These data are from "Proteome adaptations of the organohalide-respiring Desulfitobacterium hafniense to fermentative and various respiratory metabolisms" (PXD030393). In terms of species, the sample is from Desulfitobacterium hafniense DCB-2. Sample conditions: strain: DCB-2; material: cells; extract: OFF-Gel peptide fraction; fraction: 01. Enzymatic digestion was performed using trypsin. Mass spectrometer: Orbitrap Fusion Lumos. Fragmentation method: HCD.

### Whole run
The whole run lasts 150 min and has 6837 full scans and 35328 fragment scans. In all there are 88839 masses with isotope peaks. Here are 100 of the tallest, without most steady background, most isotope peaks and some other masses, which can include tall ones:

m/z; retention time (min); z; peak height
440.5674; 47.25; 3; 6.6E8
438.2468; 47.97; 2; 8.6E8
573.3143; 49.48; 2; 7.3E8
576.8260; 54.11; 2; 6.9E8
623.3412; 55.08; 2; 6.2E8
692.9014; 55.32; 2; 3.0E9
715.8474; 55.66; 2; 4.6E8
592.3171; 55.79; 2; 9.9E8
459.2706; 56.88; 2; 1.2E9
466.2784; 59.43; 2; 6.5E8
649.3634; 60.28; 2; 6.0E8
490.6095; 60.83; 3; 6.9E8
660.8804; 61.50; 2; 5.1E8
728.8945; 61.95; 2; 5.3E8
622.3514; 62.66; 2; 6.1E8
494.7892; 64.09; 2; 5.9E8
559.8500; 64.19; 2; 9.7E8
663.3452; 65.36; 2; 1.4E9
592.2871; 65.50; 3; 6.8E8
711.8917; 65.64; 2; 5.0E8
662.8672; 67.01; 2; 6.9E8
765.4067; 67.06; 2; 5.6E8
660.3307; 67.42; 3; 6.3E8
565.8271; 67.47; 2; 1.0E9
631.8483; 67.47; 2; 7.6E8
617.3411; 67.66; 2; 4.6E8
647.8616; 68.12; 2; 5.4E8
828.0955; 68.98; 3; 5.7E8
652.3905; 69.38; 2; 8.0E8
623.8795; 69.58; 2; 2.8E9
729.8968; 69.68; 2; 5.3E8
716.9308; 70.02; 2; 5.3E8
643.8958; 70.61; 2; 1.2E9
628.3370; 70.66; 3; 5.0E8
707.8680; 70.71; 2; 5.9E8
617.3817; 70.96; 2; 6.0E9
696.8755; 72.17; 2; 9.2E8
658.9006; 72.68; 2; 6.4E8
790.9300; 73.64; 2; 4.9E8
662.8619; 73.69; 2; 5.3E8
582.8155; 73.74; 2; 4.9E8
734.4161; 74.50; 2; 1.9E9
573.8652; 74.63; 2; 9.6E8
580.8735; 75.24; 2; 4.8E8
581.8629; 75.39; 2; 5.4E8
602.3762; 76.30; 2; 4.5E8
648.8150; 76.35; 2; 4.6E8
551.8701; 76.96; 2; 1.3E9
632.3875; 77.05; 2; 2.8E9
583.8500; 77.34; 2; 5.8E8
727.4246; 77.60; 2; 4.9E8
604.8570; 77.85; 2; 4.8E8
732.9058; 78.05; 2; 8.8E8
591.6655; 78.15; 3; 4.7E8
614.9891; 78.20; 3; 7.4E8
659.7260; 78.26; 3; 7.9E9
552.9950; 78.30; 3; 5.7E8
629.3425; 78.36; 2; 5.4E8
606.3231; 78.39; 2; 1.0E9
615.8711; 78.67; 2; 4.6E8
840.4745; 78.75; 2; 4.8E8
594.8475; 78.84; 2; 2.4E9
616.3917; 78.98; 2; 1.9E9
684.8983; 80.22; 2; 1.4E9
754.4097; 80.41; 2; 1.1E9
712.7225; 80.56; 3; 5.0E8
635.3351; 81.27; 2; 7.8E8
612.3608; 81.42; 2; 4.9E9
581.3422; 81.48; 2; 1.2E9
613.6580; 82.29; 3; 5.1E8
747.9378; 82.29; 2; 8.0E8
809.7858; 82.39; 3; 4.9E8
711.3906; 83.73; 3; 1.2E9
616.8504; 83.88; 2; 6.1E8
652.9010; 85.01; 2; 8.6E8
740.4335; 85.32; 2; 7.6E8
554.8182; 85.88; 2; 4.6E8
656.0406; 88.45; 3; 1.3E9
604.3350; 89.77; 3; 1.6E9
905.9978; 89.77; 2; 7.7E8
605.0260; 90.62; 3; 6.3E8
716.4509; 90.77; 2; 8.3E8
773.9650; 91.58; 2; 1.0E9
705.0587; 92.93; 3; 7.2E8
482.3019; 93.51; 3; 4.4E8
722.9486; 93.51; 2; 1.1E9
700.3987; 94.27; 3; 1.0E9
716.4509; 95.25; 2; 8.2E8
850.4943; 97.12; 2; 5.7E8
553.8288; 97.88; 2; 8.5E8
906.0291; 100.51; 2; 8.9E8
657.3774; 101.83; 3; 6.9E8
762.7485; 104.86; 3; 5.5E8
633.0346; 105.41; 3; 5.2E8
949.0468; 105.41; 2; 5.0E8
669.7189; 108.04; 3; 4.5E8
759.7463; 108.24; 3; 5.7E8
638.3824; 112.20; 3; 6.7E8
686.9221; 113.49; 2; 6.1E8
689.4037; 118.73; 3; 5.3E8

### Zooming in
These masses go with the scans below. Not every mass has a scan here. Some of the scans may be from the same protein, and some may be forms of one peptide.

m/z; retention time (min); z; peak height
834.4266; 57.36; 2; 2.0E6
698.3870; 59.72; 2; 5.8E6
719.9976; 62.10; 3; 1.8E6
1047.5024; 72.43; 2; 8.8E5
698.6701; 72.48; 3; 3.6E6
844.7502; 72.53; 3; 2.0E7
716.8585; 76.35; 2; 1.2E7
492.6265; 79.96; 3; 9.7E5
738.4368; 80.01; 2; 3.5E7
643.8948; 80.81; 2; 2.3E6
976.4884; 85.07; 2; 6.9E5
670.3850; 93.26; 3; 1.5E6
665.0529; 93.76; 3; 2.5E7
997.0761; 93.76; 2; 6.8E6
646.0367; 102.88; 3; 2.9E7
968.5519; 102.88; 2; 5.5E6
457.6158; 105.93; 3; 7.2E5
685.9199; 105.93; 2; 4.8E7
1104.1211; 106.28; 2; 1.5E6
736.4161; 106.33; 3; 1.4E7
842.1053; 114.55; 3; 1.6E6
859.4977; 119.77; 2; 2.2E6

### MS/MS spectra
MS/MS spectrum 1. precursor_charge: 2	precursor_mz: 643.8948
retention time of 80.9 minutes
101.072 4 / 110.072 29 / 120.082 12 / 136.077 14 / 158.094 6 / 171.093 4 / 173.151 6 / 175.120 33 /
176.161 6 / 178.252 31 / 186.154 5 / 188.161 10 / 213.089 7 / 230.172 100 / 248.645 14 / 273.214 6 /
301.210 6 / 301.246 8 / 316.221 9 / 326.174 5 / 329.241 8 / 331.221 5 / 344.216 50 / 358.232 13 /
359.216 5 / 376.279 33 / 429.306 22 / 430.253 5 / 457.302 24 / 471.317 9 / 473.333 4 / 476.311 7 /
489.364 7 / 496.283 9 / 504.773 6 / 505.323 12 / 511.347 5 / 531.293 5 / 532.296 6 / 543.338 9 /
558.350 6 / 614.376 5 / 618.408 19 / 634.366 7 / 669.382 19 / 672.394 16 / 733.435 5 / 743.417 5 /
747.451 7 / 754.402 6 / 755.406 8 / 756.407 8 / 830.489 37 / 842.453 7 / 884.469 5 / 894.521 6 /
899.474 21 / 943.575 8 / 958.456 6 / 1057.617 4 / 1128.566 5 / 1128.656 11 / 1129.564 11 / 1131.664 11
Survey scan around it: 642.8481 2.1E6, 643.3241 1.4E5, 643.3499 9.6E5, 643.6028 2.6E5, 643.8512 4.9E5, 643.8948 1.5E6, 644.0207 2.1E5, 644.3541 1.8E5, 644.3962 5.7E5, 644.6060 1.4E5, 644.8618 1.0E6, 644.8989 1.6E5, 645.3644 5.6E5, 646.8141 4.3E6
Assignment: [TMT6plex]-NLPDLEK[TMT6plex]
Assignment confidence: high
Source protein: Demethylmenaquinone methyltransferase (menG, Q24W96)
Peaks accounted for: cleaved tag (230.172), b1 (344.216), y5 (830.489), y1 (376.279), b2 (457.302), a2 (429.306), y3 (618.408), b4 (669.382), y2 (505.323), a1 (316.221), y6 (943.575), y4 (733.435), internal LPD (326.174)

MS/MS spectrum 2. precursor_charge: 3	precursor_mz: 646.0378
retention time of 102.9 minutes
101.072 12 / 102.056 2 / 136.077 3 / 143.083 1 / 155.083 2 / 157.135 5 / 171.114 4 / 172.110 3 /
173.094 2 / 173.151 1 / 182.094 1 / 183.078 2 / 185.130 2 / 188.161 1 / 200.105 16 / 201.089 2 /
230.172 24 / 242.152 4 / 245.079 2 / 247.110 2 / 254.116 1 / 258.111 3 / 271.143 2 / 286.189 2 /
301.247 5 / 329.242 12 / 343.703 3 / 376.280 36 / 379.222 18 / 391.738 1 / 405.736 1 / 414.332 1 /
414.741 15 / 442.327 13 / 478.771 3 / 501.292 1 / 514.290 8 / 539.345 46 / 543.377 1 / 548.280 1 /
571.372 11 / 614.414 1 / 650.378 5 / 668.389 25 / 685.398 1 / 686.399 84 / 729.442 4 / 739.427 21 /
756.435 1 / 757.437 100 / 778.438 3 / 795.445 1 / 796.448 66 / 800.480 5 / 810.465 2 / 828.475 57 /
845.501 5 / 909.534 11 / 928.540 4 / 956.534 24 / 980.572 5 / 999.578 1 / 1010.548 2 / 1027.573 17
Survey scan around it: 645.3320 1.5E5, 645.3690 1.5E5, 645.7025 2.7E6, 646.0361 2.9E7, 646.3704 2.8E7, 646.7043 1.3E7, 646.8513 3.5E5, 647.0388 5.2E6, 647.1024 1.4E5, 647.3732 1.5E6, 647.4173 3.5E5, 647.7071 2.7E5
Assignment: [TMT6plex]-VIEDAAQAIGAEYK[TMT6plex]
Assignment confidence: high
Source protein: Glutamine--scyllo-inositol transaminase (Dhaf_4493, B8FWJ6)
Peaks accounted for: b5 (757.437), b4 (686.399), y5 (796.448), b6 (828.475), y2 (539.345), y1 (376.280), y3 (668.389), b7 (956.534), cleaved tag (230.172), y4 (739.427), b8 (1027.573), internal AQ (200.105), b2 (442.327), b1 (329.242), Imm-Q (101.072), y6 (909.534), b3 (571.372), a6 (800.480), y7 (980.572), a1 (301.247), y3-18 (650.378), internal AI-28 (157.135), a7 (928.540), internal AIG (242.152), a5 (729.442), internal IG (171.114), Imm-Y (136.077), internal DAA (258.111), internal AQ-28 (172.110), y5-18 (778.438), b6-18 (810.465), internal AAQ (271.143), internal AE (201.089), internal ED (245.079), Imm-E (102.056), internal AI (185.130), internal AE-18 (183.078), internal AE-28 (173.094), b8-17 (1010.548), a8 (999.578), a2 (414.332), internal AA (143.083), a3 (543.377)

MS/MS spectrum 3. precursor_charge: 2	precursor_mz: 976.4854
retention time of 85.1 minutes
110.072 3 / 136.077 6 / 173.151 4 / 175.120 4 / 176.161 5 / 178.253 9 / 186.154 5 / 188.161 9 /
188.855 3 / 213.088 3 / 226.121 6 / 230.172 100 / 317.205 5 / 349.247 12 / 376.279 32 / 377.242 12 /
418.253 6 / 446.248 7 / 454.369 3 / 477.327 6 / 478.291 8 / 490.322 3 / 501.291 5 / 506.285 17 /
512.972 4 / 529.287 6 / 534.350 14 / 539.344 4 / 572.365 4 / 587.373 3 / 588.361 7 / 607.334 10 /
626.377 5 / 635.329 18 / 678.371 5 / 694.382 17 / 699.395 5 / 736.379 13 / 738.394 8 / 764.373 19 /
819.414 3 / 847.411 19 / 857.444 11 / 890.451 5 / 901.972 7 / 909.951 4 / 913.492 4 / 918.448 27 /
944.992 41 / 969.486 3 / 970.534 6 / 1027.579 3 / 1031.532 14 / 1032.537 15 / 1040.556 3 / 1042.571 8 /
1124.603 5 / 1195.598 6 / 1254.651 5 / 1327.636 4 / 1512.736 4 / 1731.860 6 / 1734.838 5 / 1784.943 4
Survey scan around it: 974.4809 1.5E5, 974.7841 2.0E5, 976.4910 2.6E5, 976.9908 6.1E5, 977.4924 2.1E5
Assignment: [TMT6plex]-FEEEM[Oxidation]ALYC[Carbamidomethyl]GTK[TMT6plex]
Assignment confidence: high
Source protein: Glutamine--scyllo-inositol transaminase (Dhaf_4493, B8FWJ6)
Peaks accounted for: cleaved tag (230.172), y1 (376.279), b6-64 (918.448), b5-64 (847.411), b4 (764.373), b3 (635.329), b2 (506.285), y4 (694.382), b7-64 iso1 (1032.537), y3 (534.350), b7-64 (1031.532), a4 (736.379), b1 (377.242), a1 (349.247), y5 (857.444), a3 (607.334), a2 (478.291), y6 (970.534), Imm-Y (136.077), y2 (477.327), y8-64 (1124.603)

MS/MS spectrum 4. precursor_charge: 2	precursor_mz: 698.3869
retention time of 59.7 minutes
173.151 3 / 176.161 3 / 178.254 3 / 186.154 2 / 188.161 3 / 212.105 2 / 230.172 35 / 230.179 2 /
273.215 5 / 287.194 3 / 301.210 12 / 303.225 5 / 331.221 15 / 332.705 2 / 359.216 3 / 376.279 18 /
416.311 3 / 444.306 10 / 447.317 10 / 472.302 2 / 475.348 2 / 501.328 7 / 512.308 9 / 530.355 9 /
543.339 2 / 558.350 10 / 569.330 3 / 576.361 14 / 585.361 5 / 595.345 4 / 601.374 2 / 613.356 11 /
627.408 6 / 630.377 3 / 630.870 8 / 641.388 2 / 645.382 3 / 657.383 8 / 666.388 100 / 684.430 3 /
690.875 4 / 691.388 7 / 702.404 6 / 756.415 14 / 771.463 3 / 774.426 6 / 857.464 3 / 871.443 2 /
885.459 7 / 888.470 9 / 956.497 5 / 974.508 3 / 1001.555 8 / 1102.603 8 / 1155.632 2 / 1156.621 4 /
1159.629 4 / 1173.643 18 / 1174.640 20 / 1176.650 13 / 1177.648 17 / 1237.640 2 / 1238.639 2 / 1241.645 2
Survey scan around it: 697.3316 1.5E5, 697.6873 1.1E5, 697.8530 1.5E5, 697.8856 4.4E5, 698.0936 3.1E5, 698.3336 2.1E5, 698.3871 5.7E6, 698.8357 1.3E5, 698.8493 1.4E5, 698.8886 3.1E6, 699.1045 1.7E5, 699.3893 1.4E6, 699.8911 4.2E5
Assignment: [TMT6plex]-TLNM[Oxidation]DEAK[TMT6plex]
Assignment confidence: high
Source protein: Glutamine--scyllo-inositol transaminase (Dhaf_4493, B8FWJ6)
Peaks accounted for: precursor-64^2 (666.388), cleaved tag (230.172), y1 (376.279), b1 (331.221), y3 (576.361), b5-64 (756.415), b3 (558.350), y2 (447.317), b2 (444.306), y6-64 (888.470), a3 (530.355), y7-64 (1001.555), y4 (691.388), b6-64 (885.459), y5-64 (774.426), a1 (303.225), b7-64 (956.497), a2 (416.311), b4-64 (641.388)

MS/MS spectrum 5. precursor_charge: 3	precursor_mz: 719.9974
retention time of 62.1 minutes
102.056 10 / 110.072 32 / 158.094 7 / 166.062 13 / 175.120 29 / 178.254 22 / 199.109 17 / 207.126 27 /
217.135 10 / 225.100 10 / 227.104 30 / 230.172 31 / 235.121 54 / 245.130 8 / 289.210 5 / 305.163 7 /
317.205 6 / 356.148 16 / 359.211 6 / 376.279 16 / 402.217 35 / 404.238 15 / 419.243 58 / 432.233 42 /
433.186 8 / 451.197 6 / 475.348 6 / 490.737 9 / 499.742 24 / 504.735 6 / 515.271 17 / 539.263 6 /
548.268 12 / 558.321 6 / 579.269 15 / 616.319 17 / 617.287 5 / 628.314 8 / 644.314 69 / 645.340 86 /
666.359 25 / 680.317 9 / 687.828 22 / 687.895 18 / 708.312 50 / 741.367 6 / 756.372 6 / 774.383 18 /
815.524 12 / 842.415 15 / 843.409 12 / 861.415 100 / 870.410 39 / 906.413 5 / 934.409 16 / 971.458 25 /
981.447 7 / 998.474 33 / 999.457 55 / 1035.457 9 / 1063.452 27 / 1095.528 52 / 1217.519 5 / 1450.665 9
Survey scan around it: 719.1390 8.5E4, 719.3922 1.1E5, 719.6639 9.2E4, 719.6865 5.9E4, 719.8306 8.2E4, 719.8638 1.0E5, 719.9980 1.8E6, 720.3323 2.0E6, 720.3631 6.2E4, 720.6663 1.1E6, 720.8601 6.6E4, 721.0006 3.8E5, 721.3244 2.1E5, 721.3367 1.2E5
Assignment: [TMT6plex]-SDM[Oxidation]EPEEPHSEPEPFR
Assignment confidence: high
Source protein: RsbT co-antagonist protein RsbRD N-terminal domain-containing protein (Dhaf_0255, B8G0Q4)
Peaks accounted for: y7 (861.415), y5 (645.340), b4-64 (644.314), y3 (419.243), b7-64 (999.457), internal PH (235.121), y9 (1095.528), b4 (708.312), b2 (432.233), b6-64 (870.410), y3-17 (402.217), y8 (998.474), Imm-H (110.072), cleaved tag (230.172), internal EP (227.104), y1 (175.120), b7 (1063.452), internal PH-28 (207.126), y8^2 (499.742), y6 (774.383), b3-64 (515.271), internal EP-28 (199.109), b6 (934.409), internal EPE (356.148), b3 (579.269), a2 (404.238), y7-18 (843.409), y9^2 (548.268), Imm-E (102.056), internal HS (225.100), internal PF-28 (217.135), a4 (680.317), y8-18^2 (490.737), a7 (1035.457), y12 (1450.665), y5-17 (628.314), internal PF (245.130), y2-17 (305.163), y8-17 (981.447), y1-17 (158.094), b1 (317.205), y6-18 (756.372), internal EPHS (451.197), y9-18^2 (539.263), b5-64 (741.367), a6 (906.413), a1 (289.210)

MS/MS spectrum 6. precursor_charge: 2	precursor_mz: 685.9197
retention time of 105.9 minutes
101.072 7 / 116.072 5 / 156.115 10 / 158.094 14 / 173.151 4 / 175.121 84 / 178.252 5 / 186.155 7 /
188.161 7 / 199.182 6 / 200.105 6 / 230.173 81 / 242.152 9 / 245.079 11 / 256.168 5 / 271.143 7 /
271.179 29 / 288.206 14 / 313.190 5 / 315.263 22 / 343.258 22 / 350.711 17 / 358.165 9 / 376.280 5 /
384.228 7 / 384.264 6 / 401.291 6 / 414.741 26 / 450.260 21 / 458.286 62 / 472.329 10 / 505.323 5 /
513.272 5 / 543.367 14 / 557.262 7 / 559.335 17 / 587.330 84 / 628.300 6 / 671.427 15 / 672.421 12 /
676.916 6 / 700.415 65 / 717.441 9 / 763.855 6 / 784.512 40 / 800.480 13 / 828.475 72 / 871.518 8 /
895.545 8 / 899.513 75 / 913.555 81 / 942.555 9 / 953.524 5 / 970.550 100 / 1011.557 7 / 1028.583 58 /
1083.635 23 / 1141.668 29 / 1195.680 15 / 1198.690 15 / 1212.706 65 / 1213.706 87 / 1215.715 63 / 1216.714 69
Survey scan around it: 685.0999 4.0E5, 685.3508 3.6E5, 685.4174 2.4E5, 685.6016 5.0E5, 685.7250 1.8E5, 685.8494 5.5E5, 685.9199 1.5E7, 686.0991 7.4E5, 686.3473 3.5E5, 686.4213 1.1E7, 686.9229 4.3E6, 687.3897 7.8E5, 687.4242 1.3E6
Assignment: [TMT6plex]-LDELQAAILR
Assignment confidence: high
Source protein: Glutamine--scyllo-inositol transaminase (Dhaf_4493, B8FWJ6)
Peaks accounted for: b7 (970.550), y1 (175.121), b3 (587.330), y8 (913.555), cleaved tag (230.173), b6 (899.513), b5 (828.475), b4 (700.415), b2 (458.286), y9 (1028.583), y7 (784.512), y2-17 (271.179), b8 (1083.635), b1 (343.258), a1 (315.263), a3 (559.335), y6 (671.427), y5 (543.367), y1-17 (158.094), y2 (288.206), a5 (800.480), a4 (672.421), internal DE (245.079), y4 (472.329), internal DEL (358.165), a7 (942.555), internal LQ (242.152), a6 (871.518), y8-18 (895.545), y9-17 (1011.557), Imm-Q (101.072), internal LQAA (384.228), internal QAA (271.143), precursor-18^2 (676.916), internal QA (200.105), y3 (401.291), y3-17 (384.264), internal AAI (256.168), internal LQA (313.190), b7-17 (953.524)

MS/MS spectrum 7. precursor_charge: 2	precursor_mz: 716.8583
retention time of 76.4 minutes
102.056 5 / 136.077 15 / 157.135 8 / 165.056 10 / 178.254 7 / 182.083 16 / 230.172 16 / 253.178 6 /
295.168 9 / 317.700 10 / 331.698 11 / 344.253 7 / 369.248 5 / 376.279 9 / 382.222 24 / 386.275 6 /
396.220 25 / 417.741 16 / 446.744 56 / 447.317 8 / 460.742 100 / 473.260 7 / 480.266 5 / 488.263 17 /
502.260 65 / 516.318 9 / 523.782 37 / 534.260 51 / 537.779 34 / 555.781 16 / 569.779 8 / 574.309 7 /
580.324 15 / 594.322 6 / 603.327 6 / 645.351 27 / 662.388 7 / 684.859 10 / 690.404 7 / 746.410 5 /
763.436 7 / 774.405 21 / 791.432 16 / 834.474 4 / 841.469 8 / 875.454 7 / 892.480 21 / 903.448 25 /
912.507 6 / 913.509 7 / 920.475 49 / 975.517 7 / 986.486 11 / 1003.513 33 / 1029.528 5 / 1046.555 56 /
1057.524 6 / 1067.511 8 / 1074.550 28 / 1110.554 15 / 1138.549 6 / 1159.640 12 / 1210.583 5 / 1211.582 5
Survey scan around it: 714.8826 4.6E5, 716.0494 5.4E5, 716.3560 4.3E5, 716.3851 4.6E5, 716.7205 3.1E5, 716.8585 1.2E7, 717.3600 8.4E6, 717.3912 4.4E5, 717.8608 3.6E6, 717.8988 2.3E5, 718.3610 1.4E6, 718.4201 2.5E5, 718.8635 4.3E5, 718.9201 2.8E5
Assignment: [TMT6plex]-RFEEEM[Oxidation]ALY
Assignment confidence: high
Source protein: Glutamine--scyllo-inositol transaminase (Dhaf_4493, B8FWJ6)
Peaks accounted for: b5^2 (460.742), b6^2 (534.260), b5 (920.475), b6-64 (1003.513), b7-64 (1074.550), b5-17 (903.448), b4^2 (396.220), a5 (892.480), b4-17 (774.405), cleaved tag (230.172), y1 (182.083), b4 (791.432), a7 (1110.554), Imm-Y (136.077), precursor-64^2 (684.859), y2 (295.168), b2-17 (516.318), b7^2 (569.779), b6 (1067.511), a4 (763.436), b3 (662.388), b1 (386.275), b7 (1138.549), Imm-E (102.056)

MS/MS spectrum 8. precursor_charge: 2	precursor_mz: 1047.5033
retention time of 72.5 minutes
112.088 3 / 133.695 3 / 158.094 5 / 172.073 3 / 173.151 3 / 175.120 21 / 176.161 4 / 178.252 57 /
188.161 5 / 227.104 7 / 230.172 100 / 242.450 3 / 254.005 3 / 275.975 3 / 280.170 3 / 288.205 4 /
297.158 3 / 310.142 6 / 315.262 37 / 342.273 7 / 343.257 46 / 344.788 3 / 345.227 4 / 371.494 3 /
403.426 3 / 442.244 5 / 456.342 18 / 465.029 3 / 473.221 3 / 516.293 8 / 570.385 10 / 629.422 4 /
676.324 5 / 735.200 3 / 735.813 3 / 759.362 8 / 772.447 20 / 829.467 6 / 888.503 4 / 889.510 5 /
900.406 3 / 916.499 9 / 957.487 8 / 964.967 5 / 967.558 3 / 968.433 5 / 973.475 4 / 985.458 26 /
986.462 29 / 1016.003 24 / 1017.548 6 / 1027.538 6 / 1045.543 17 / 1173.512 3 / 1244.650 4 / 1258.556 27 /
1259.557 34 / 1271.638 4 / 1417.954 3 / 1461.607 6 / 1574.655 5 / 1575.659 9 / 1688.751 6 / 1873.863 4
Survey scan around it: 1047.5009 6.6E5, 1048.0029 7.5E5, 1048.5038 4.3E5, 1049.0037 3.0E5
Assignment: [TMT6plex]-ILNSDGSEPEM[Oxidation]C[Carbamidomethyl]GNGIR
Assignment confidence: high
Source protein: Diaminopimelate epimerase (dapF, B8FSD4)
Peaks accounted for: cleaved tag (230.172), b1 (343.257), a1 (315.262), y12-64 iso1 (1259.557), y9-64 iso1 (986.462), y12-64 (1258.556), y9-64 (985.458), y1 (175.120), b5 (772.447), b2 (456.342), b8 (1045.543), b3 (570.385), b7 (916.499), y7-64 (759.362), y5 (516.293), a8 (1017.548), b6 (829.467), b8-18 (1027.538), y6 (676.324), y1-17 (158.094), y4-17 (442.244), y15-64 (1574.655), a7 (888.503), y3 (345.227), b10 (1271.638), y2 (288.205), Imm-R-17 (112.088)

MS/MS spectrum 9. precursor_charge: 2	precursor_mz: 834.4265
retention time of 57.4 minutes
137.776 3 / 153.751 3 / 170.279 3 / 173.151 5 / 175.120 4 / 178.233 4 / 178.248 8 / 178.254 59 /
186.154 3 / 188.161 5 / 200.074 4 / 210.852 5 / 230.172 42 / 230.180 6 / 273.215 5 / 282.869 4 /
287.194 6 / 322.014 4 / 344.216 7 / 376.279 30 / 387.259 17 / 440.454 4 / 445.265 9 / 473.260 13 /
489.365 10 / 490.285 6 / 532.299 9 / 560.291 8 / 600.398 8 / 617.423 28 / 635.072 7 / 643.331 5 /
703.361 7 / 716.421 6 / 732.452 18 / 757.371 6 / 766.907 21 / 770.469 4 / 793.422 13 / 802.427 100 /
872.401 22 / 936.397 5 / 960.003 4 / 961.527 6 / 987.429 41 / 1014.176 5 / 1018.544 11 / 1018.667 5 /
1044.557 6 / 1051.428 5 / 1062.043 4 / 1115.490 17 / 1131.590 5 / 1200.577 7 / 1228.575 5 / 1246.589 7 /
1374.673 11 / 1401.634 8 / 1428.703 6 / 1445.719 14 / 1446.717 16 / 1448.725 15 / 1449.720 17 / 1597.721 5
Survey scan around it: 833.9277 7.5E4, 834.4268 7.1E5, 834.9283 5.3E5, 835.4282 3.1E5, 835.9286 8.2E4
Assignment: none found

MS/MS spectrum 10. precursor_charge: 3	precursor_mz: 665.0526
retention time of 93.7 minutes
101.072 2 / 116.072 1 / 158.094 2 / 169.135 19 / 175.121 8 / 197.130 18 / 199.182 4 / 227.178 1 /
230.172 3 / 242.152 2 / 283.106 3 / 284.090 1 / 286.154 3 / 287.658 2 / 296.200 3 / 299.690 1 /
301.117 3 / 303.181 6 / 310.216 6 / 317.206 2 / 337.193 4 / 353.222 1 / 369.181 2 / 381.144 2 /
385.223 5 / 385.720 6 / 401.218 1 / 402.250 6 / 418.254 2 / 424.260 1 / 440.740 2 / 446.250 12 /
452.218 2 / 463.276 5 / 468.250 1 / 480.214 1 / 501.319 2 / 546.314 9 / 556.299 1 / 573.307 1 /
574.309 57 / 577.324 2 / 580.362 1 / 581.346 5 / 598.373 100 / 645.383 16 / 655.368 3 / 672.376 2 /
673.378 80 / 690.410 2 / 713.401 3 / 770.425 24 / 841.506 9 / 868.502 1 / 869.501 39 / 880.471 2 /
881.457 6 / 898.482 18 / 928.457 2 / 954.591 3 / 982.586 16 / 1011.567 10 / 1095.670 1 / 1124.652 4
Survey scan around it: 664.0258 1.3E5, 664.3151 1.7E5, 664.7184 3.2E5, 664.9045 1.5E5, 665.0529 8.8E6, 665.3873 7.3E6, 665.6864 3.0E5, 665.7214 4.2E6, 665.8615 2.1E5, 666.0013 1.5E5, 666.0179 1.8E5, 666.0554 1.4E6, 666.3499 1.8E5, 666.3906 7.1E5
Assignment: [TMT6plex]-SEQVPVLIQGDPVVGAR
Assignment confidence: high
Source protein: Diaminopimelate epimerase (dapF, B8FSD4)
Peaks accounted for: y6 (598.373), b4 (673.378), b3 (574.309), b6 (869.501), b5 (770.425), internal VP-28 (169.135), y9 (898.482), internal VP (197.130), a4 (645.383), b7 (982.586), b2 (446.250), y10 (1011.567), a3 (546.314), a6 (841.506), y1 (175.121), y4 (402.250), y3 (303.181), y9-17 (881.457), internal PVL (310.216), y6-17 (581.346), y4-17 (385.223), internal LI-28 (199.182), y11 (1124.652), y7 (713.401), y3-17 (286.154), cleaved tag (230.172), internal VPV (296.200), internal QGD (301.117), a7 (954.591), b4-18 (655.368), internal IQ (242.152), y1-17 (158.094), y5 (501.319), b1 (317.206), y9-18^2 (440.740), a2 (418.254), y9-18 (880.471), Imm-Q (101.072), internal GDPV (369.181), b8 (1095.670), internal PVVG (353.222), internal QVPV (424.260), internal LI (227.178), b3-18 (556.299), y6^2 (299.690)

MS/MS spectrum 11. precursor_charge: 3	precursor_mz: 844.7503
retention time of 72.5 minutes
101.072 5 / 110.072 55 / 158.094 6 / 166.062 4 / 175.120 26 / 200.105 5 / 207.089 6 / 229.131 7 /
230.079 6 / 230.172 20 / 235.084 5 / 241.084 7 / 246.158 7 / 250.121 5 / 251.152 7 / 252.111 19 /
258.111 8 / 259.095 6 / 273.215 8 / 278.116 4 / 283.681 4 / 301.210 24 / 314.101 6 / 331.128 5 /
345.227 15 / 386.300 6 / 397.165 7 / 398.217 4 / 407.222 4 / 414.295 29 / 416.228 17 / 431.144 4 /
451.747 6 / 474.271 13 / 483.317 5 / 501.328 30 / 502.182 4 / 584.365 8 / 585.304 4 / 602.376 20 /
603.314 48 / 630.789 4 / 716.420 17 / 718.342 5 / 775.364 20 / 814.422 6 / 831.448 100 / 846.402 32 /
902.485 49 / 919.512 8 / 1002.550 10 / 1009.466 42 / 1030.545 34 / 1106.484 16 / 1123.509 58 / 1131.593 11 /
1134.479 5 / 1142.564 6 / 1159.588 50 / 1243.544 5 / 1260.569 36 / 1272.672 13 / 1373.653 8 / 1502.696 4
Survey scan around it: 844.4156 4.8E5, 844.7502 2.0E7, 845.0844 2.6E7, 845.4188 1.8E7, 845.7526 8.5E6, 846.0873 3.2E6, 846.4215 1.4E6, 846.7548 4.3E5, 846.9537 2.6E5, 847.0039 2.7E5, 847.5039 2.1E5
Assignment: [TMT6plex]-ALSTNDAQEIHNYAGDEEVAR
Assignment confidence: high
Source protein: GCN5-related N-acetyltransferase (Dhaf_2123, B8FS21)
Peaks accounted for: b6 (831.448), y10 (1123.509), Imm-H (110.072), b9 (1159.588), b7 (902.485), y5 (603.314), y9 (1009.466), y11 (1260.569), b8 (1030.545), y8 (846.402), b3 (501.328), b2 (414.295), y1 (175.120), b1 (301.210), b4 (602.376), y7 (775.364), cleaved tag (230.172), internal HN (252.111), b5 (716.420), y10-17 (1106.484), y3 (345.227), y4 (474.271), b10 (1272.672), a9 (1131.593), a8 (1002.550), a1 (273.215), b4-18 (584.365), y12 (1373.653), internal QE (258.111), internal EE-18 (241.084), y2 (246.158), y2-17 (229.131), internal IH (251.152), internal EE (259.095), b6-17 (814.422), a2 (386.300), b9-17 (1142.564), y1-17 (158.094), internal ND (230.079), b3-18 (483.317), Imm-Q (101.072), y11-17 (1243.544), internal TND (331.128), internal NY-28 (250.121), internal AQ (200.105), y6 (718.342), internal GDEE (431.144), y11^2 (630.789), internal NY (278.116), y5-18 (585.304), y13 (1502.696)

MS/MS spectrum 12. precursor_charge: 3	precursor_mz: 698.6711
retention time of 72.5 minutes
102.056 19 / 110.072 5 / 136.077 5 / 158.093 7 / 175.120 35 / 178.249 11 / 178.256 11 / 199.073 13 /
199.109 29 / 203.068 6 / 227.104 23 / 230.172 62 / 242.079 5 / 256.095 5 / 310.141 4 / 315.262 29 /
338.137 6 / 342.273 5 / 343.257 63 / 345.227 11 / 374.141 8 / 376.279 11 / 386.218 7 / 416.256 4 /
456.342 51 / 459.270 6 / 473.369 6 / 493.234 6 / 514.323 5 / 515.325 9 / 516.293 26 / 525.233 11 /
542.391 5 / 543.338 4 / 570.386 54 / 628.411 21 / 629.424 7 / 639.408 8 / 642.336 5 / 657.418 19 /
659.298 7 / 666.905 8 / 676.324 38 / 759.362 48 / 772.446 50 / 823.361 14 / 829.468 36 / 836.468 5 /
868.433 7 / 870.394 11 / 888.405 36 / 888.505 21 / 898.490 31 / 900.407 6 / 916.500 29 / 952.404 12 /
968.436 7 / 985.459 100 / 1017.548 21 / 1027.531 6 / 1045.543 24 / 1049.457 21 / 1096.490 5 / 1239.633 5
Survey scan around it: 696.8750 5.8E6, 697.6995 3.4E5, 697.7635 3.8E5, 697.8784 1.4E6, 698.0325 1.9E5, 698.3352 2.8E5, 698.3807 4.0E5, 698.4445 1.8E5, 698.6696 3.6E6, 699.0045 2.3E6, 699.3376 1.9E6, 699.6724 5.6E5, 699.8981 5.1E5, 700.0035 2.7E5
Same neutral mass as scan 8, in a different charge state and at about the same time. Shared peaks include scan 8's b5, b6, b7, b8, y1, y3, y5 and y6.
Assignment: [TMT6plex]-ILNSDGSEPEM[Oxidation]C[Carbamidomethyl]GNGIR
Assignment confidence: high
Source protein: Diaminopimelate epimerase (dapF, B8FSD4)
Peaks accounted for: y9-64 (985.459), b1 (343.257), cleaved tag (230.172), b3 (570.386), b2 (456.342), b5 (772.446), y7-64 (759.362), y6 (676.324), b6 (829.468), y8-64 (888.405), y1 (175.120), b7-18 (898.490), b7 (916.500), a1 (315.262), internal EP-28 (199.109), y5 (516.293), b8 (1045.543), internal EP (227.104), a7 (888.505), y9 (1049.457), a8 (1017.548), Imm-E (102.056), b4 (657.418), y7 (823.361), y8 (952.404), y3 (345.227), y9^2 (525.233), internal PEM[Oxidation] (374.141), b4-18 (639.408), y1-17 (158.093), a4 (629.424), y6-17 (659.298), y9-64^2 (493.234), y4 (459.270), b8-18 (1027.531), internal SD (203.068), a3 (542.391)

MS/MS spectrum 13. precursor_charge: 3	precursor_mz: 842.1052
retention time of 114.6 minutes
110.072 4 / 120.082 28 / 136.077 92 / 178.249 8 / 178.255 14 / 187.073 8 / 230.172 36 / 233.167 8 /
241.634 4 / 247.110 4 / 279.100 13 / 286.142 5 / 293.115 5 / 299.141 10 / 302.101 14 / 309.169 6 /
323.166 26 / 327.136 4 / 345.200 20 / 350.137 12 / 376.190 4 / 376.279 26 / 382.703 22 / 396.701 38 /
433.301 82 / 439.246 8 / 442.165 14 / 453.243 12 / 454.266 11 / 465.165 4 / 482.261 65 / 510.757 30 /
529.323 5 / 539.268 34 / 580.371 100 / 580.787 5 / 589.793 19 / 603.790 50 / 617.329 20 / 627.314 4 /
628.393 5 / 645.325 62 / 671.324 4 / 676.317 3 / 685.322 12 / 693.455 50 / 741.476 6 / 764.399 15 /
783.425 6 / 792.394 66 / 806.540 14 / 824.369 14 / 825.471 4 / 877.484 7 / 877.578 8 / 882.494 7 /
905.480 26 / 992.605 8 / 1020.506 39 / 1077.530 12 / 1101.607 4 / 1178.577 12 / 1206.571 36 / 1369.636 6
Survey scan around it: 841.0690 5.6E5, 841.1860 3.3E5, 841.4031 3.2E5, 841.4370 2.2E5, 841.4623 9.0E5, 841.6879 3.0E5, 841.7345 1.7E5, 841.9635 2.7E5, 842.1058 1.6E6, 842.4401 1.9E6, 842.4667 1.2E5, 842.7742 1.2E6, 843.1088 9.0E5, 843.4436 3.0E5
Assignment: [TMT6plex]-DHYFIDGEYYDALLFGK[TMT6plex]
Assignment confidence: high
Source protein: GCN5-related N-acetyltransferase (Dhaf_2123, B8FS21)
Peaks accounted for: y3 (580.371), Imm-Y (136.077), y2 (433.301), b4 (792.394), b2 (482.261), b3 (645.325), b8^2 (603.790), y4 (693.455), b6 (1020.506), b4^2 (396.701), cleaved tag (230.172), b8 (1206.571), b7^2 (539.268), b6^2 (510.757), Imm-F (120.082), y1 (376.279), b5 (905.480), b3^2 (323.166), b1 (345.200), a3 (617.329), a4 (764.399), y5 (806.540), internal DGE (302.101), internal YYD (442.165), b11^2 (824.369), internal YD (279.100), b9^2 (685.322), b5^2 (453.243), b7 (1077.530), internal GEY (350.137), a8 (1178.577), a2 (454.266), internal YY-28 (299.141), y6 (877.578), internal GE (187.073), y7 (992.605), a5 (877.484), b9 (1369.636), internal EY (293.115), internal IDG (286.142), internal DGEY (465.165), internal FID (376.190), internal YY (327.136), b2^2 (241.634), Imm-H (110.072), b3-18 (627.314), b9-18^2 (676.317)

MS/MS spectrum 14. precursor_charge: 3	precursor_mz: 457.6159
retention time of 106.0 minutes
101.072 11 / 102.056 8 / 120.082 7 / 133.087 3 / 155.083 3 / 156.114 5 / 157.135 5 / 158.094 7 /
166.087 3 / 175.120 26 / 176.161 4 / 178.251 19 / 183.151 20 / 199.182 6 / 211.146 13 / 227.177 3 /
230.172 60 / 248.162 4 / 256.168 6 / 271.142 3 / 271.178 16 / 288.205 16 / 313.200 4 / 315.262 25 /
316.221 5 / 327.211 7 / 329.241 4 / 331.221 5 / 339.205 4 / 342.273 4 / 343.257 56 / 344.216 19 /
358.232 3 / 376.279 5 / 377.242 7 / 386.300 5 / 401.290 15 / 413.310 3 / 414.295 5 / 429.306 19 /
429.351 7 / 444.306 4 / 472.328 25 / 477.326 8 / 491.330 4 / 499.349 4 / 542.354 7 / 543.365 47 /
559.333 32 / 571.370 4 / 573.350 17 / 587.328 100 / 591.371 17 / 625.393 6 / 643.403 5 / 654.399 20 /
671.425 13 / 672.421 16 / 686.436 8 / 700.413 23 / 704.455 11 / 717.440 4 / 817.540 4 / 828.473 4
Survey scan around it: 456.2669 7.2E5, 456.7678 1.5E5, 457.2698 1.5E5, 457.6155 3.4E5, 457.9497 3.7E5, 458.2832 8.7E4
Same neutral mass as scan 6, at another charge and at about the same time. The peaks in common include that scan's b4, b5, y1, y2, y3, y4, y5 and y6.
Assignment: [TMT6plex]-LDELQAAILR
Assignment confidence: high
Source protein: Glutamine--scyllo-inositol transaminase (Dhaf_4493, B8FWJ6)
Peaks accounted for: b3 (587.328), cleaved tag (230.172), b1 (343.257), y5 (543.365), a3 (559.333), y1 (175.120), y4 (472.328), a1 (315.262), b4 (700.413), y6-17 (654.399), y2-17 (271.178), a4 (672.421), y2 (288.205), y3 (401.290), y6 (671.425), Imm-Q (101.072), Imm-E (102.056), y1-17 (158.094), internal AAI (256.168), internal IL-28 (199.182), b5 (828.473), internal QAA (271.142), internal IL (227.177)

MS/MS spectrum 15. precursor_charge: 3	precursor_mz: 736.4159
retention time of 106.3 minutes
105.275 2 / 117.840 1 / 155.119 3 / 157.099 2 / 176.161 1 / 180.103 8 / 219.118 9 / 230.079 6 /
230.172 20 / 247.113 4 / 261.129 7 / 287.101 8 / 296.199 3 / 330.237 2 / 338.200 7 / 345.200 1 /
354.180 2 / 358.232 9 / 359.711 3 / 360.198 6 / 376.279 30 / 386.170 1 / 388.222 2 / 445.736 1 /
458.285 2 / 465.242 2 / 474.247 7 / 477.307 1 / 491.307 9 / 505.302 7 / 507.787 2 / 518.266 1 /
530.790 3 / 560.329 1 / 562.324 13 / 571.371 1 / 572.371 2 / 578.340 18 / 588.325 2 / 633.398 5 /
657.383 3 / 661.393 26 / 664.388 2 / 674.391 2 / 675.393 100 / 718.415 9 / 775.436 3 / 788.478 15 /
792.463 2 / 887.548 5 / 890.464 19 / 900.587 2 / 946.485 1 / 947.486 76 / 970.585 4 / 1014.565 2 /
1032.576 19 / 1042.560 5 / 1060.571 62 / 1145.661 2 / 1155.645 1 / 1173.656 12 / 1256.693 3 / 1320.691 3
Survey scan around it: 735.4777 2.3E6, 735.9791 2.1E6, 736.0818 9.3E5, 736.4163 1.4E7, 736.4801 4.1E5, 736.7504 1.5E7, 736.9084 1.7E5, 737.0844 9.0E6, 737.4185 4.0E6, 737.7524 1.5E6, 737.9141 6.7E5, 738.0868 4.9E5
Assignment: [TMT6plex]-QFGVGGDGLIM[Oxidation]VLPSDK[TMT6plex]
Assignment confidence: high
Source protein: Diaminopimelate epimerase (dapF, B8FSD4)
Peaks accounted for: y4 (675.393), b8 (947.486), b9 (1060.571), y1 (376.279), b4 (661.393), cleaved tag (230.172), b7 (890.464), a9 (1032.576), y3 (578.340), y5 (788.478), b3 (562.324), b10 (1173.656), y2 (491.307), b1 (358.232), b5 (718.415), internal M[Oxidation]V-28 (219.118), internal GGDG (287.101), b2 (505.302), internal IM[Oxidation] (261.129), y4^2 (338.200), internal GGD (230.079), internal IM[Oxidation]V (360.198), a4 (633.398), b9-18 (1042.560), y6 (887.548), internal M[Oxidation]V (247.113), y7-64 (970.585), y4-18 (657.383), b6 (775.436), b11 (1320.691), b11-64 (1256.693), a1 (330.237), a10 (1145.661), internal GV (157.099), a2 (477.307), y3-18 (560.329), b10-18 (1155.645)

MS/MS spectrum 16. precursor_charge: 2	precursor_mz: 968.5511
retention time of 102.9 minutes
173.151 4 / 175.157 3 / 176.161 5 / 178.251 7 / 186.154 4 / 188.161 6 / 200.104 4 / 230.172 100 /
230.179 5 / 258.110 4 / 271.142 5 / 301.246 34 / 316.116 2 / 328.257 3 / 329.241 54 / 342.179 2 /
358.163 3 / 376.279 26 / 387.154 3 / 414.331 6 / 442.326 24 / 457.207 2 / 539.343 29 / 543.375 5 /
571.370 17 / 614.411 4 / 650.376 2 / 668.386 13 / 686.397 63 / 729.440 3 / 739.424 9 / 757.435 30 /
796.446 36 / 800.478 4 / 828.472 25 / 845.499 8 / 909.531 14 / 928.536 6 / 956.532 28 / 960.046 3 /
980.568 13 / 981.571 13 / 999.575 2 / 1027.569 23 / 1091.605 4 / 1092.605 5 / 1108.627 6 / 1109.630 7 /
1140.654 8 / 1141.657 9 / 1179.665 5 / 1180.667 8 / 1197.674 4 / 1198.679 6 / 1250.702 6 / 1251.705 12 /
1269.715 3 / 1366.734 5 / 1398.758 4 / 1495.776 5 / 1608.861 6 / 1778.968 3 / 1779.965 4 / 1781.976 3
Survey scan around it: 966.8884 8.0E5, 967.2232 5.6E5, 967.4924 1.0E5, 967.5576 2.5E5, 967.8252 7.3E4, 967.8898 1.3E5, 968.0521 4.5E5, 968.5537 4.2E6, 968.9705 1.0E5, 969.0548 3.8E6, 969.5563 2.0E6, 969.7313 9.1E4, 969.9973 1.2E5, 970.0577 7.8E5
The same neutral mass as scan 2, at another charge and at about the same time. Shared peaks include that scan's b8, y1, y2, y3, y4, y5, y6 and y7.
Assignment: [TMT6plex]-VIEDAAQAIGAEYK[TMT6plex]
Assignment confidence: high
Source protein: Glutamine--scyllo-inositol transaminase (Dhaf_4493, B8FWJ6)
Peaks accounted for: cleaved tag (230.172), b4 (686.397), b1 (329.241), y5 (796.446), a1 (301.246), b5 (757.435), y2 (539.343), b7 (956.532), y1 (376.279), b6 (828.472), b2 (442.326), b8 (1027.569), b3 (571.370), y6 (909.531), y7 iso1 (981.571), y3 (668.386), y7 (980.568), y4 (739.424), b9 iso1 (1141.657), b9 (1140.654), y8 iso1 (1109.630), a7 (928.536), y10 (1250.702), a2 (414.331), y8 (1108.627), a3 (543.375), y8-17 iso1 (1092.605), y9 (1179.665), internal AAQ (271.142), a6 (800.478), internal AQ (200.104), y8-17 (1091.605), b10 (1197.674), internal DAA (258.110), a5 (729.440), internal IED (358.163), internal EDAA (387.154), y3-18 (650.376), a8 (999.575), internal EDA (316.116), internal AAQA (342.179)

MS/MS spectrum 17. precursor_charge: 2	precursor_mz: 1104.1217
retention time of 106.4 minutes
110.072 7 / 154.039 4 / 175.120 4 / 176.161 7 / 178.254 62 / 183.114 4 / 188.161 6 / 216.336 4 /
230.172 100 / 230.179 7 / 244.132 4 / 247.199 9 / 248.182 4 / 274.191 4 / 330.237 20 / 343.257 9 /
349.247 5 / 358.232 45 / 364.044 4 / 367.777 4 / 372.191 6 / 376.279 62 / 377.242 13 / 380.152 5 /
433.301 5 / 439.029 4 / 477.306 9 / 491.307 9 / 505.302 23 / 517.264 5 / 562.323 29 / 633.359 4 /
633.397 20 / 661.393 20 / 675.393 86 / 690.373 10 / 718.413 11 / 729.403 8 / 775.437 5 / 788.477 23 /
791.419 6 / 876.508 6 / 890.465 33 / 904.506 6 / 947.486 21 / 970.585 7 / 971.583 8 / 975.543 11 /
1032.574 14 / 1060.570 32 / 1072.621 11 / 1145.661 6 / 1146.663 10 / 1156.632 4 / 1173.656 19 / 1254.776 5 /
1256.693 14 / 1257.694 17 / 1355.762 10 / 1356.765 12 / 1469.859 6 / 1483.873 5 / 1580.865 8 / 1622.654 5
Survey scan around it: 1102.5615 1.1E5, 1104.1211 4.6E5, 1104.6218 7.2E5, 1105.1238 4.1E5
Same neutral mass as scan 15, in a different charge state and at about the same time. Recurring here: scan 15's b7, b8, b9, b10, y1, y2, y4 and y5.
Assignment: [TMT6plex]-QFGVGGDGLIM[Oxidation]VLPSDK[TMT6plex]
Assignment confidence: high
Source protein: Diaminopimelate epimerase (dapF, B8FSD4)
Peaks accounted for: cleaved tag (230.172), y4 (675.393), y1 (376.279), b1 (358.232), b7 (890.465), b9 (1060.570), b3 (562.323), y5 (788.477), b2 (505.302), b8 (947.486), a4 (633.397), a1 (330.237), b4 (661.393), b10 (1173.656), b11-64 iso1 (1257.694), a9 (1032.574), b11-64 (1256.693), b12-64 iso1 (1356.765), b5 (718.413), b12-64 (1355.762), a2 (477.306), y2 (491.307), y7-64 iso1 (971.583), y7-64 (970.585), a10 (1145.661), b6 (775.437), b10-17 (1156.632)

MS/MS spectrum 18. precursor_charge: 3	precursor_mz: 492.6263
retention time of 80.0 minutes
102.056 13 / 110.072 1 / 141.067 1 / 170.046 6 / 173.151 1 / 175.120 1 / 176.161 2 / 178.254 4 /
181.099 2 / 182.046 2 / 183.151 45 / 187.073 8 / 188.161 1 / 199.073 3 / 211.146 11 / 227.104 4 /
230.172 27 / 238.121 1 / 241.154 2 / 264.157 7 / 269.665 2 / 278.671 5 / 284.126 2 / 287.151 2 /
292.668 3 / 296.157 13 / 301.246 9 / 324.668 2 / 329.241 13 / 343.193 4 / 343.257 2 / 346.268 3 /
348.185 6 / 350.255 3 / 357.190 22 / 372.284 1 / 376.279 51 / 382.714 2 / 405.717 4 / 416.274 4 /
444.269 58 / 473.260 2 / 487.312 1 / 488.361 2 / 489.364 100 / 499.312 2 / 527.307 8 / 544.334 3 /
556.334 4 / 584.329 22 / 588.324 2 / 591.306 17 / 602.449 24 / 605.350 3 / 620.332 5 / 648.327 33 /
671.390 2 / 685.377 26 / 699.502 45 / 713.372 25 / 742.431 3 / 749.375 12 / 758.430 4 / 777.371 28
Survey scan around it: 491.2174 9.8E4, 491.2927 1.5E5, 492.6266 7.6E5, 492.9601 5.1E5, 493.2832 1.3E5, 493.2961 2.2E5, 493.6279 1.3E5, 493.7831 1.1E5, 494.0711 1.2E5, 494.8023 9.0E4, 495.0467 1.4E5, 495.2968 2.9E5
Assignment: [TMT6plex]-VDM[Oxidation]GEPILK[TMT6plex]
Assignment confidence: high
Source protein: Diaminopimelate epimerase (dapF, B8FSD4)
Peaks accounted for: y2 (489.364), b2 (444.269), y1 (376.279), y4 (699.502), internal PI-28 (183.151), b4 (648.327), b5 (777.371), cleaved tag (230.172), b5-64 (713.372), y3 (602.449), b4-64 (584.329), b3 (591.306), Imm-E (102.056), b1 (329.241), a5 (749.375), internal PI (211.146), a1 (301.246), b3-64 (527.307), internal GE (187.073), a4 (620.332), a2 (416.274), internal EP (227.104), y4^2 (350.255), internal GEP (284.126)

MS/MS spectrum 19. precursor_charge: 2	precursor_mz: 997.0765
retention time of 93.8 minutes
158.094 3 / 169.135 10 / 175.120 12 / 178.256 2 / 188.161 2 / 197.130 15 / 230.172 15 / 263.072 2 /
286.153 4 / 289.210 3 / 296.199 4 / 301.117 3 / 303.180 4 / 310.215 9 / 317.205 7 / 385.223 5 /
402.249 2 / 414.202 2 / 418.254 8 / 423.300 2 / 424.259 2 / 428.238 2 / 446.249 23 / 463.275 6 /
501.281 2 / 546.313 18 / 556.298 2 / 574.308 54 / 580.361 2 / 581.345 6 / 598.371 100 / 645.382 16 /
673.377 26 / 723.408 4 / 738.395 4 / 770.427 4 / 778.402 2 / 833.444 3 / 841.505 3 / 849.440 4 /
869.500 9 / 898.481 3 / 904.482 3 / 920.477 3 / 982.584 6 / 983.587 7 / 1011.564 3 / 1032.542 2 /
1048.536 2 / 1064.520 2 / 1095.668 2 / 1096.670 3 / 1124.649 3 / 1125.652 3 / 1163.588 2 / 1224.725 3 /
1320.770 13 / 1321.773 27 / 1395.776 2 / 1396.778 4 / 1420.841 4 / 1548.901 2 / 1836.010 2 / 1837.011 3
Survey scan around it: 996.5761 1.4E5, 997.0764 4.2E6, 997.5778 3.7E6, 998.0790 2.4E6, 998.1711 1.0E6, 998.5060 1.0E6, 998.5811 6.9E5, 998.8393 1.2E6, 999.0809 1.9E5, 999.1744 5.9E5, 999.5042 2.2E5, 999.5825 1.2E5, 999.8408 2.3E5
The same neutral mass as scan 10, at another charge and at about the same time. The peaks in common include scan 10's b8, y1, y3, y4, y6, y9, y10 and y11.
Assignment: [TMT6plex]-SEQVPVLIQGDPVVGAR
Assignment confidence: high
Source protein: Diaminopimelate epimerase (dapF, B8FSD4)
Peaks accounted for: y6 (598.371), b3 (574.308), b4 (673.377), b2 (446.249), a3 (546.313), a4 (645.382), internal VP (197.130), cleaved tag (230.172), y13 (1320.770), y1 (175.120), internal VP-28 (169.135), internal PVL (310.215), b6 (869.500), a2 (418.254), b1 (317.205), b7 iso1 (983.587), y6-17 (581.345), b7 (982.584), y4-17 (385.223), b5 (770.427), y3 (303.180), y3-17 (286.153), internal VPV (296.199), b11 iso1 (1396.778), a1 (289.210), y11 iso1 (1125.652), a6 (841.505), b8 iso1 (1096.670), internal QGD (301.117), y1-17 (158.094), y9 (898.481), y11 (1124.649), y10 (1011.564), b11 (1395.776), y4 (402.249), internal PVLI (423.300), internal QVPV (424.259), b8 (1095.668), b2-18 (428.238), b3-18 (556.298), internal IQGD (414.202)

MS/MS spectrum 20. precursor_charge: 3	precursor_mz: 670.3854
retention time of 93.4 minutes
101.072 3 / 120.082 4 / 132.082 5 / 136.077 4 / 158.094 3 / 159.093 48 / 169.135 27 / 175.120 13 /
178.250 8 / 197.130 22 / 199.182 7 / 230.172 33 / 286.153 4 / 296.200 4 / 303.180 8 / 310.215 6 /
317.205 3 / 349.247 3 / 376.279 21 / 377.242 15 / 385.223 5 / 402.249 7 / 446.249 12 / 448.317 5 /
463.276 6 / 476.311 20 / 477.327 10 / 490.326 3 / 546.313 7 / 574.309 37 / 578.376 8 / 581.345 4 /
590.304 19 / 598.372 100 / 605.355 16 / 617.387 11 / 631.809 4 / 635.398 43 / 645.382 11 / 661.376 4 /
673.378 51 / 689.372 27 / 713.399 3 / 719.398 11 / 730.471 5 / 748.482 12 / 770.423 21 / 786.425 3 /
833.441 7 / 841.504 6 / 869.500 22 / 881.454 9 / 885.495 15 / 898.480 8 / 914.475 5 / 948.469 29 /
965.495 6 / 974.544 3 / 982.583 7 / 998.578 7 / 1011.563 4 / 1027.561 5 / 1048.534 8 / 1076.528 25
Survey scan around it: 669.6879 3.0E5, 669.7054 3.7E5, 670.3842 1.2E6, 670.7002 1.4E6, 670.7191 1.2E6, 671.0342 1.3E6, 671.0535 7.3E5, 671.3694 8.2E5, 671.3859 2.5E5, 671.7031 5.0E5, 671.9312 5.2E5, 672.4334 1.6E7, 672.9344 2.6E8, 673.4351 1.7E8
Compared with scan 19, the neutral mass is about 16.00 Da heavier. Shared peaks include scan 19's b3, b4, y1, y3, y4, y6, y9 and y10. Moved by the same mass: scan 19's b5 to 786.425, b6 to 885.495, b7 to 998.578.
Assignment: [TMT6plex]-SEQVP[Oxidation]VLIQGDPVVGAR
Assignment confidence: medium
Source protein: Diaminopimelate epimerase (dapF, B8FSD4), if the peptide is right
Peaks accounted for: y6 (598.372), b4 (673.378), b3 (574.309), cleaved tag (230.172), y8 (770.423), b6 (885.495), y1 (175.120), b2 (446.249), a4 (645.382), y9-17 (881.454), y3 (303.180), y9 (898.480), y4 (402.249), b7 (998.578), a3 (546.313), y4-17 (385.223), y3-17 (286.153), y6-17 (581.345), internal PVV (296.200), y10 (1011.563), y1-17 (158.094), Imm-Q (101.072), b1 (317.205), b5 (786.425), y7 (713.399)

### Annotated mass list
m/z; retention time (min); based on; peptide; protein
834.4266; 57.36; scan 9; unlabelled; -
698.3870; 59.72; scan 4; [TMT6plex]-TLNM[Oxidation]DEAK[TMT6plex]; Glutamine--scyllo-inositol transaminase (B8FWJ6)
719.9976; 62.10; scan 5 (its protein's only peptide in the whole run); [TMT6plex]-SDM[Oxidation]EPEEPHSEPEPFR; RsbT co-antagonist protein RsbRD N-terminal domain-containing protein (B8G0Q4) (rests on one peptide)
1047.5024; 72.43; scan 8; [TMT6plex]-ILNSDGSEPEM[Oxidation]C[Carbamidomethyl]GNGIR; dapF
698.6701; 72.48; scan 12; [TMT6plex]-ILNSDGSEPEM[Oxidation]C[Carbamidomethyl]GNGIR; dapF
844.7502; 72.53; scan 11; [TMT6plex]-ALSTNDAQEIHNYAGDEEVAR; GCN5-related N-acetyltransferase (B8FS21)
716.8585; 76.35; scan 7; [TMT6plex]-RFEEEM[Oxidation]ALY; Glutamine--scyllo-inositol transaminase (B8FWJ6)
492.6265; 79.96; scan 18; [TMT6plex]-VDM[Oxidation]GEPILK[TMT6plex]; dapF
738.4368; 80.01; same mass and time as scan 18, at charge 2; [TMT6plex]-VDM[Oxidation]GEPILK[TMT6plex]; dapF
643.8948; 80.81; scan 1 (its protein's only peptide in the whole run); [TMT6plex]-NLPDLEK[TMT6plex]; menG (rests on one peptide)
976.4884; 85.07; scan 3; [TMT6plex]-FEEEM[Oxidation]ALYC[Carbamidomethyl]GTK[TMT6plex]; Glutamine--scyllo-inositol transaminase (B8FWJ6)
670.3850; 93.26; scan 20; [TMT6plex]-SEQVP[Oxidation]VLIQGDPVVGAR (uncertain); dapF, if the peptide is right
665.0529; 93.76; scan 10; [TMT6plex]-SEQVPVLIQGDPVVGAR; dapF
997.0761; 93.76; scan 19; [TMT6plex]-SEQVPVLIQGDPVVGAR; dapF
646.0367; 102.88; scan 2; [TMT6plex]-VIEDAAQAIGAEYK[TMT6plex]; Glutamine--scyllo-inositol transaminase (B8FWJ6)
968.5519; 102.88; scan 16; [TMT6plex]-VIEDAAQAIGAEYK[TMT6plex]; Glutamine--scyllo-inositol transaminase (B8FWJ6)
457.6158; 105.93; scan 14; [TMT6plex]-LDELQAAILR; Glutamine--scyllo-inositol transaminase (B8FWJ6)
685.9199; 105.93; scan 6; [TMT6plex]-LDELQAAILR; Glutamine--scyllo-inositol transaminase (B8FWJ6)
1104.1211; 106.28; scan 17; [TMT6plex]-QFGVGGDGLIM[Oxidation]VLPSDK[TMT6plex]; dapF
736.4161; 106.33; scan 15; [TMT6plex]-QFGVGGDGLIM[Oxidation]VLPSDK[TMT6plex]; dapF
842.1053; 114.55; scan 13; [TMT6plex]-DHYFIDGEYYDALLFGK[TMT6plex]; GCN5-related N-acetyltransferase (B8FS21)
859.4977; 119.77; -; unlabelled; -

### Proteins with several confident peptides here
- Scans 2, 3, 4, 6, 7, 14 and 16: 5 peptides of Glutamine--scyllo-inositol transaminase (Dhaf_4493, B8FWJ6). These scans cover residues 40-52, 109-116, 154-167 and 231-240 of its 370 residues.
- Scans 8, 10, 12, 15, 17, 18 and 19: 4 peptides of Diaminopimelate epimerase (dapF, B8FSD4). These scans cover residues 40-56, 63-79 and 121-146 of its 283 residues. Scan 20 may belong here too.
- Scans 11 and 13: 2 peptides of GCN5-related N-acetyltransferase (Dhaf_2123, B8FS21). These scans cover residues 18-38 and 160-176 of its 179 residues.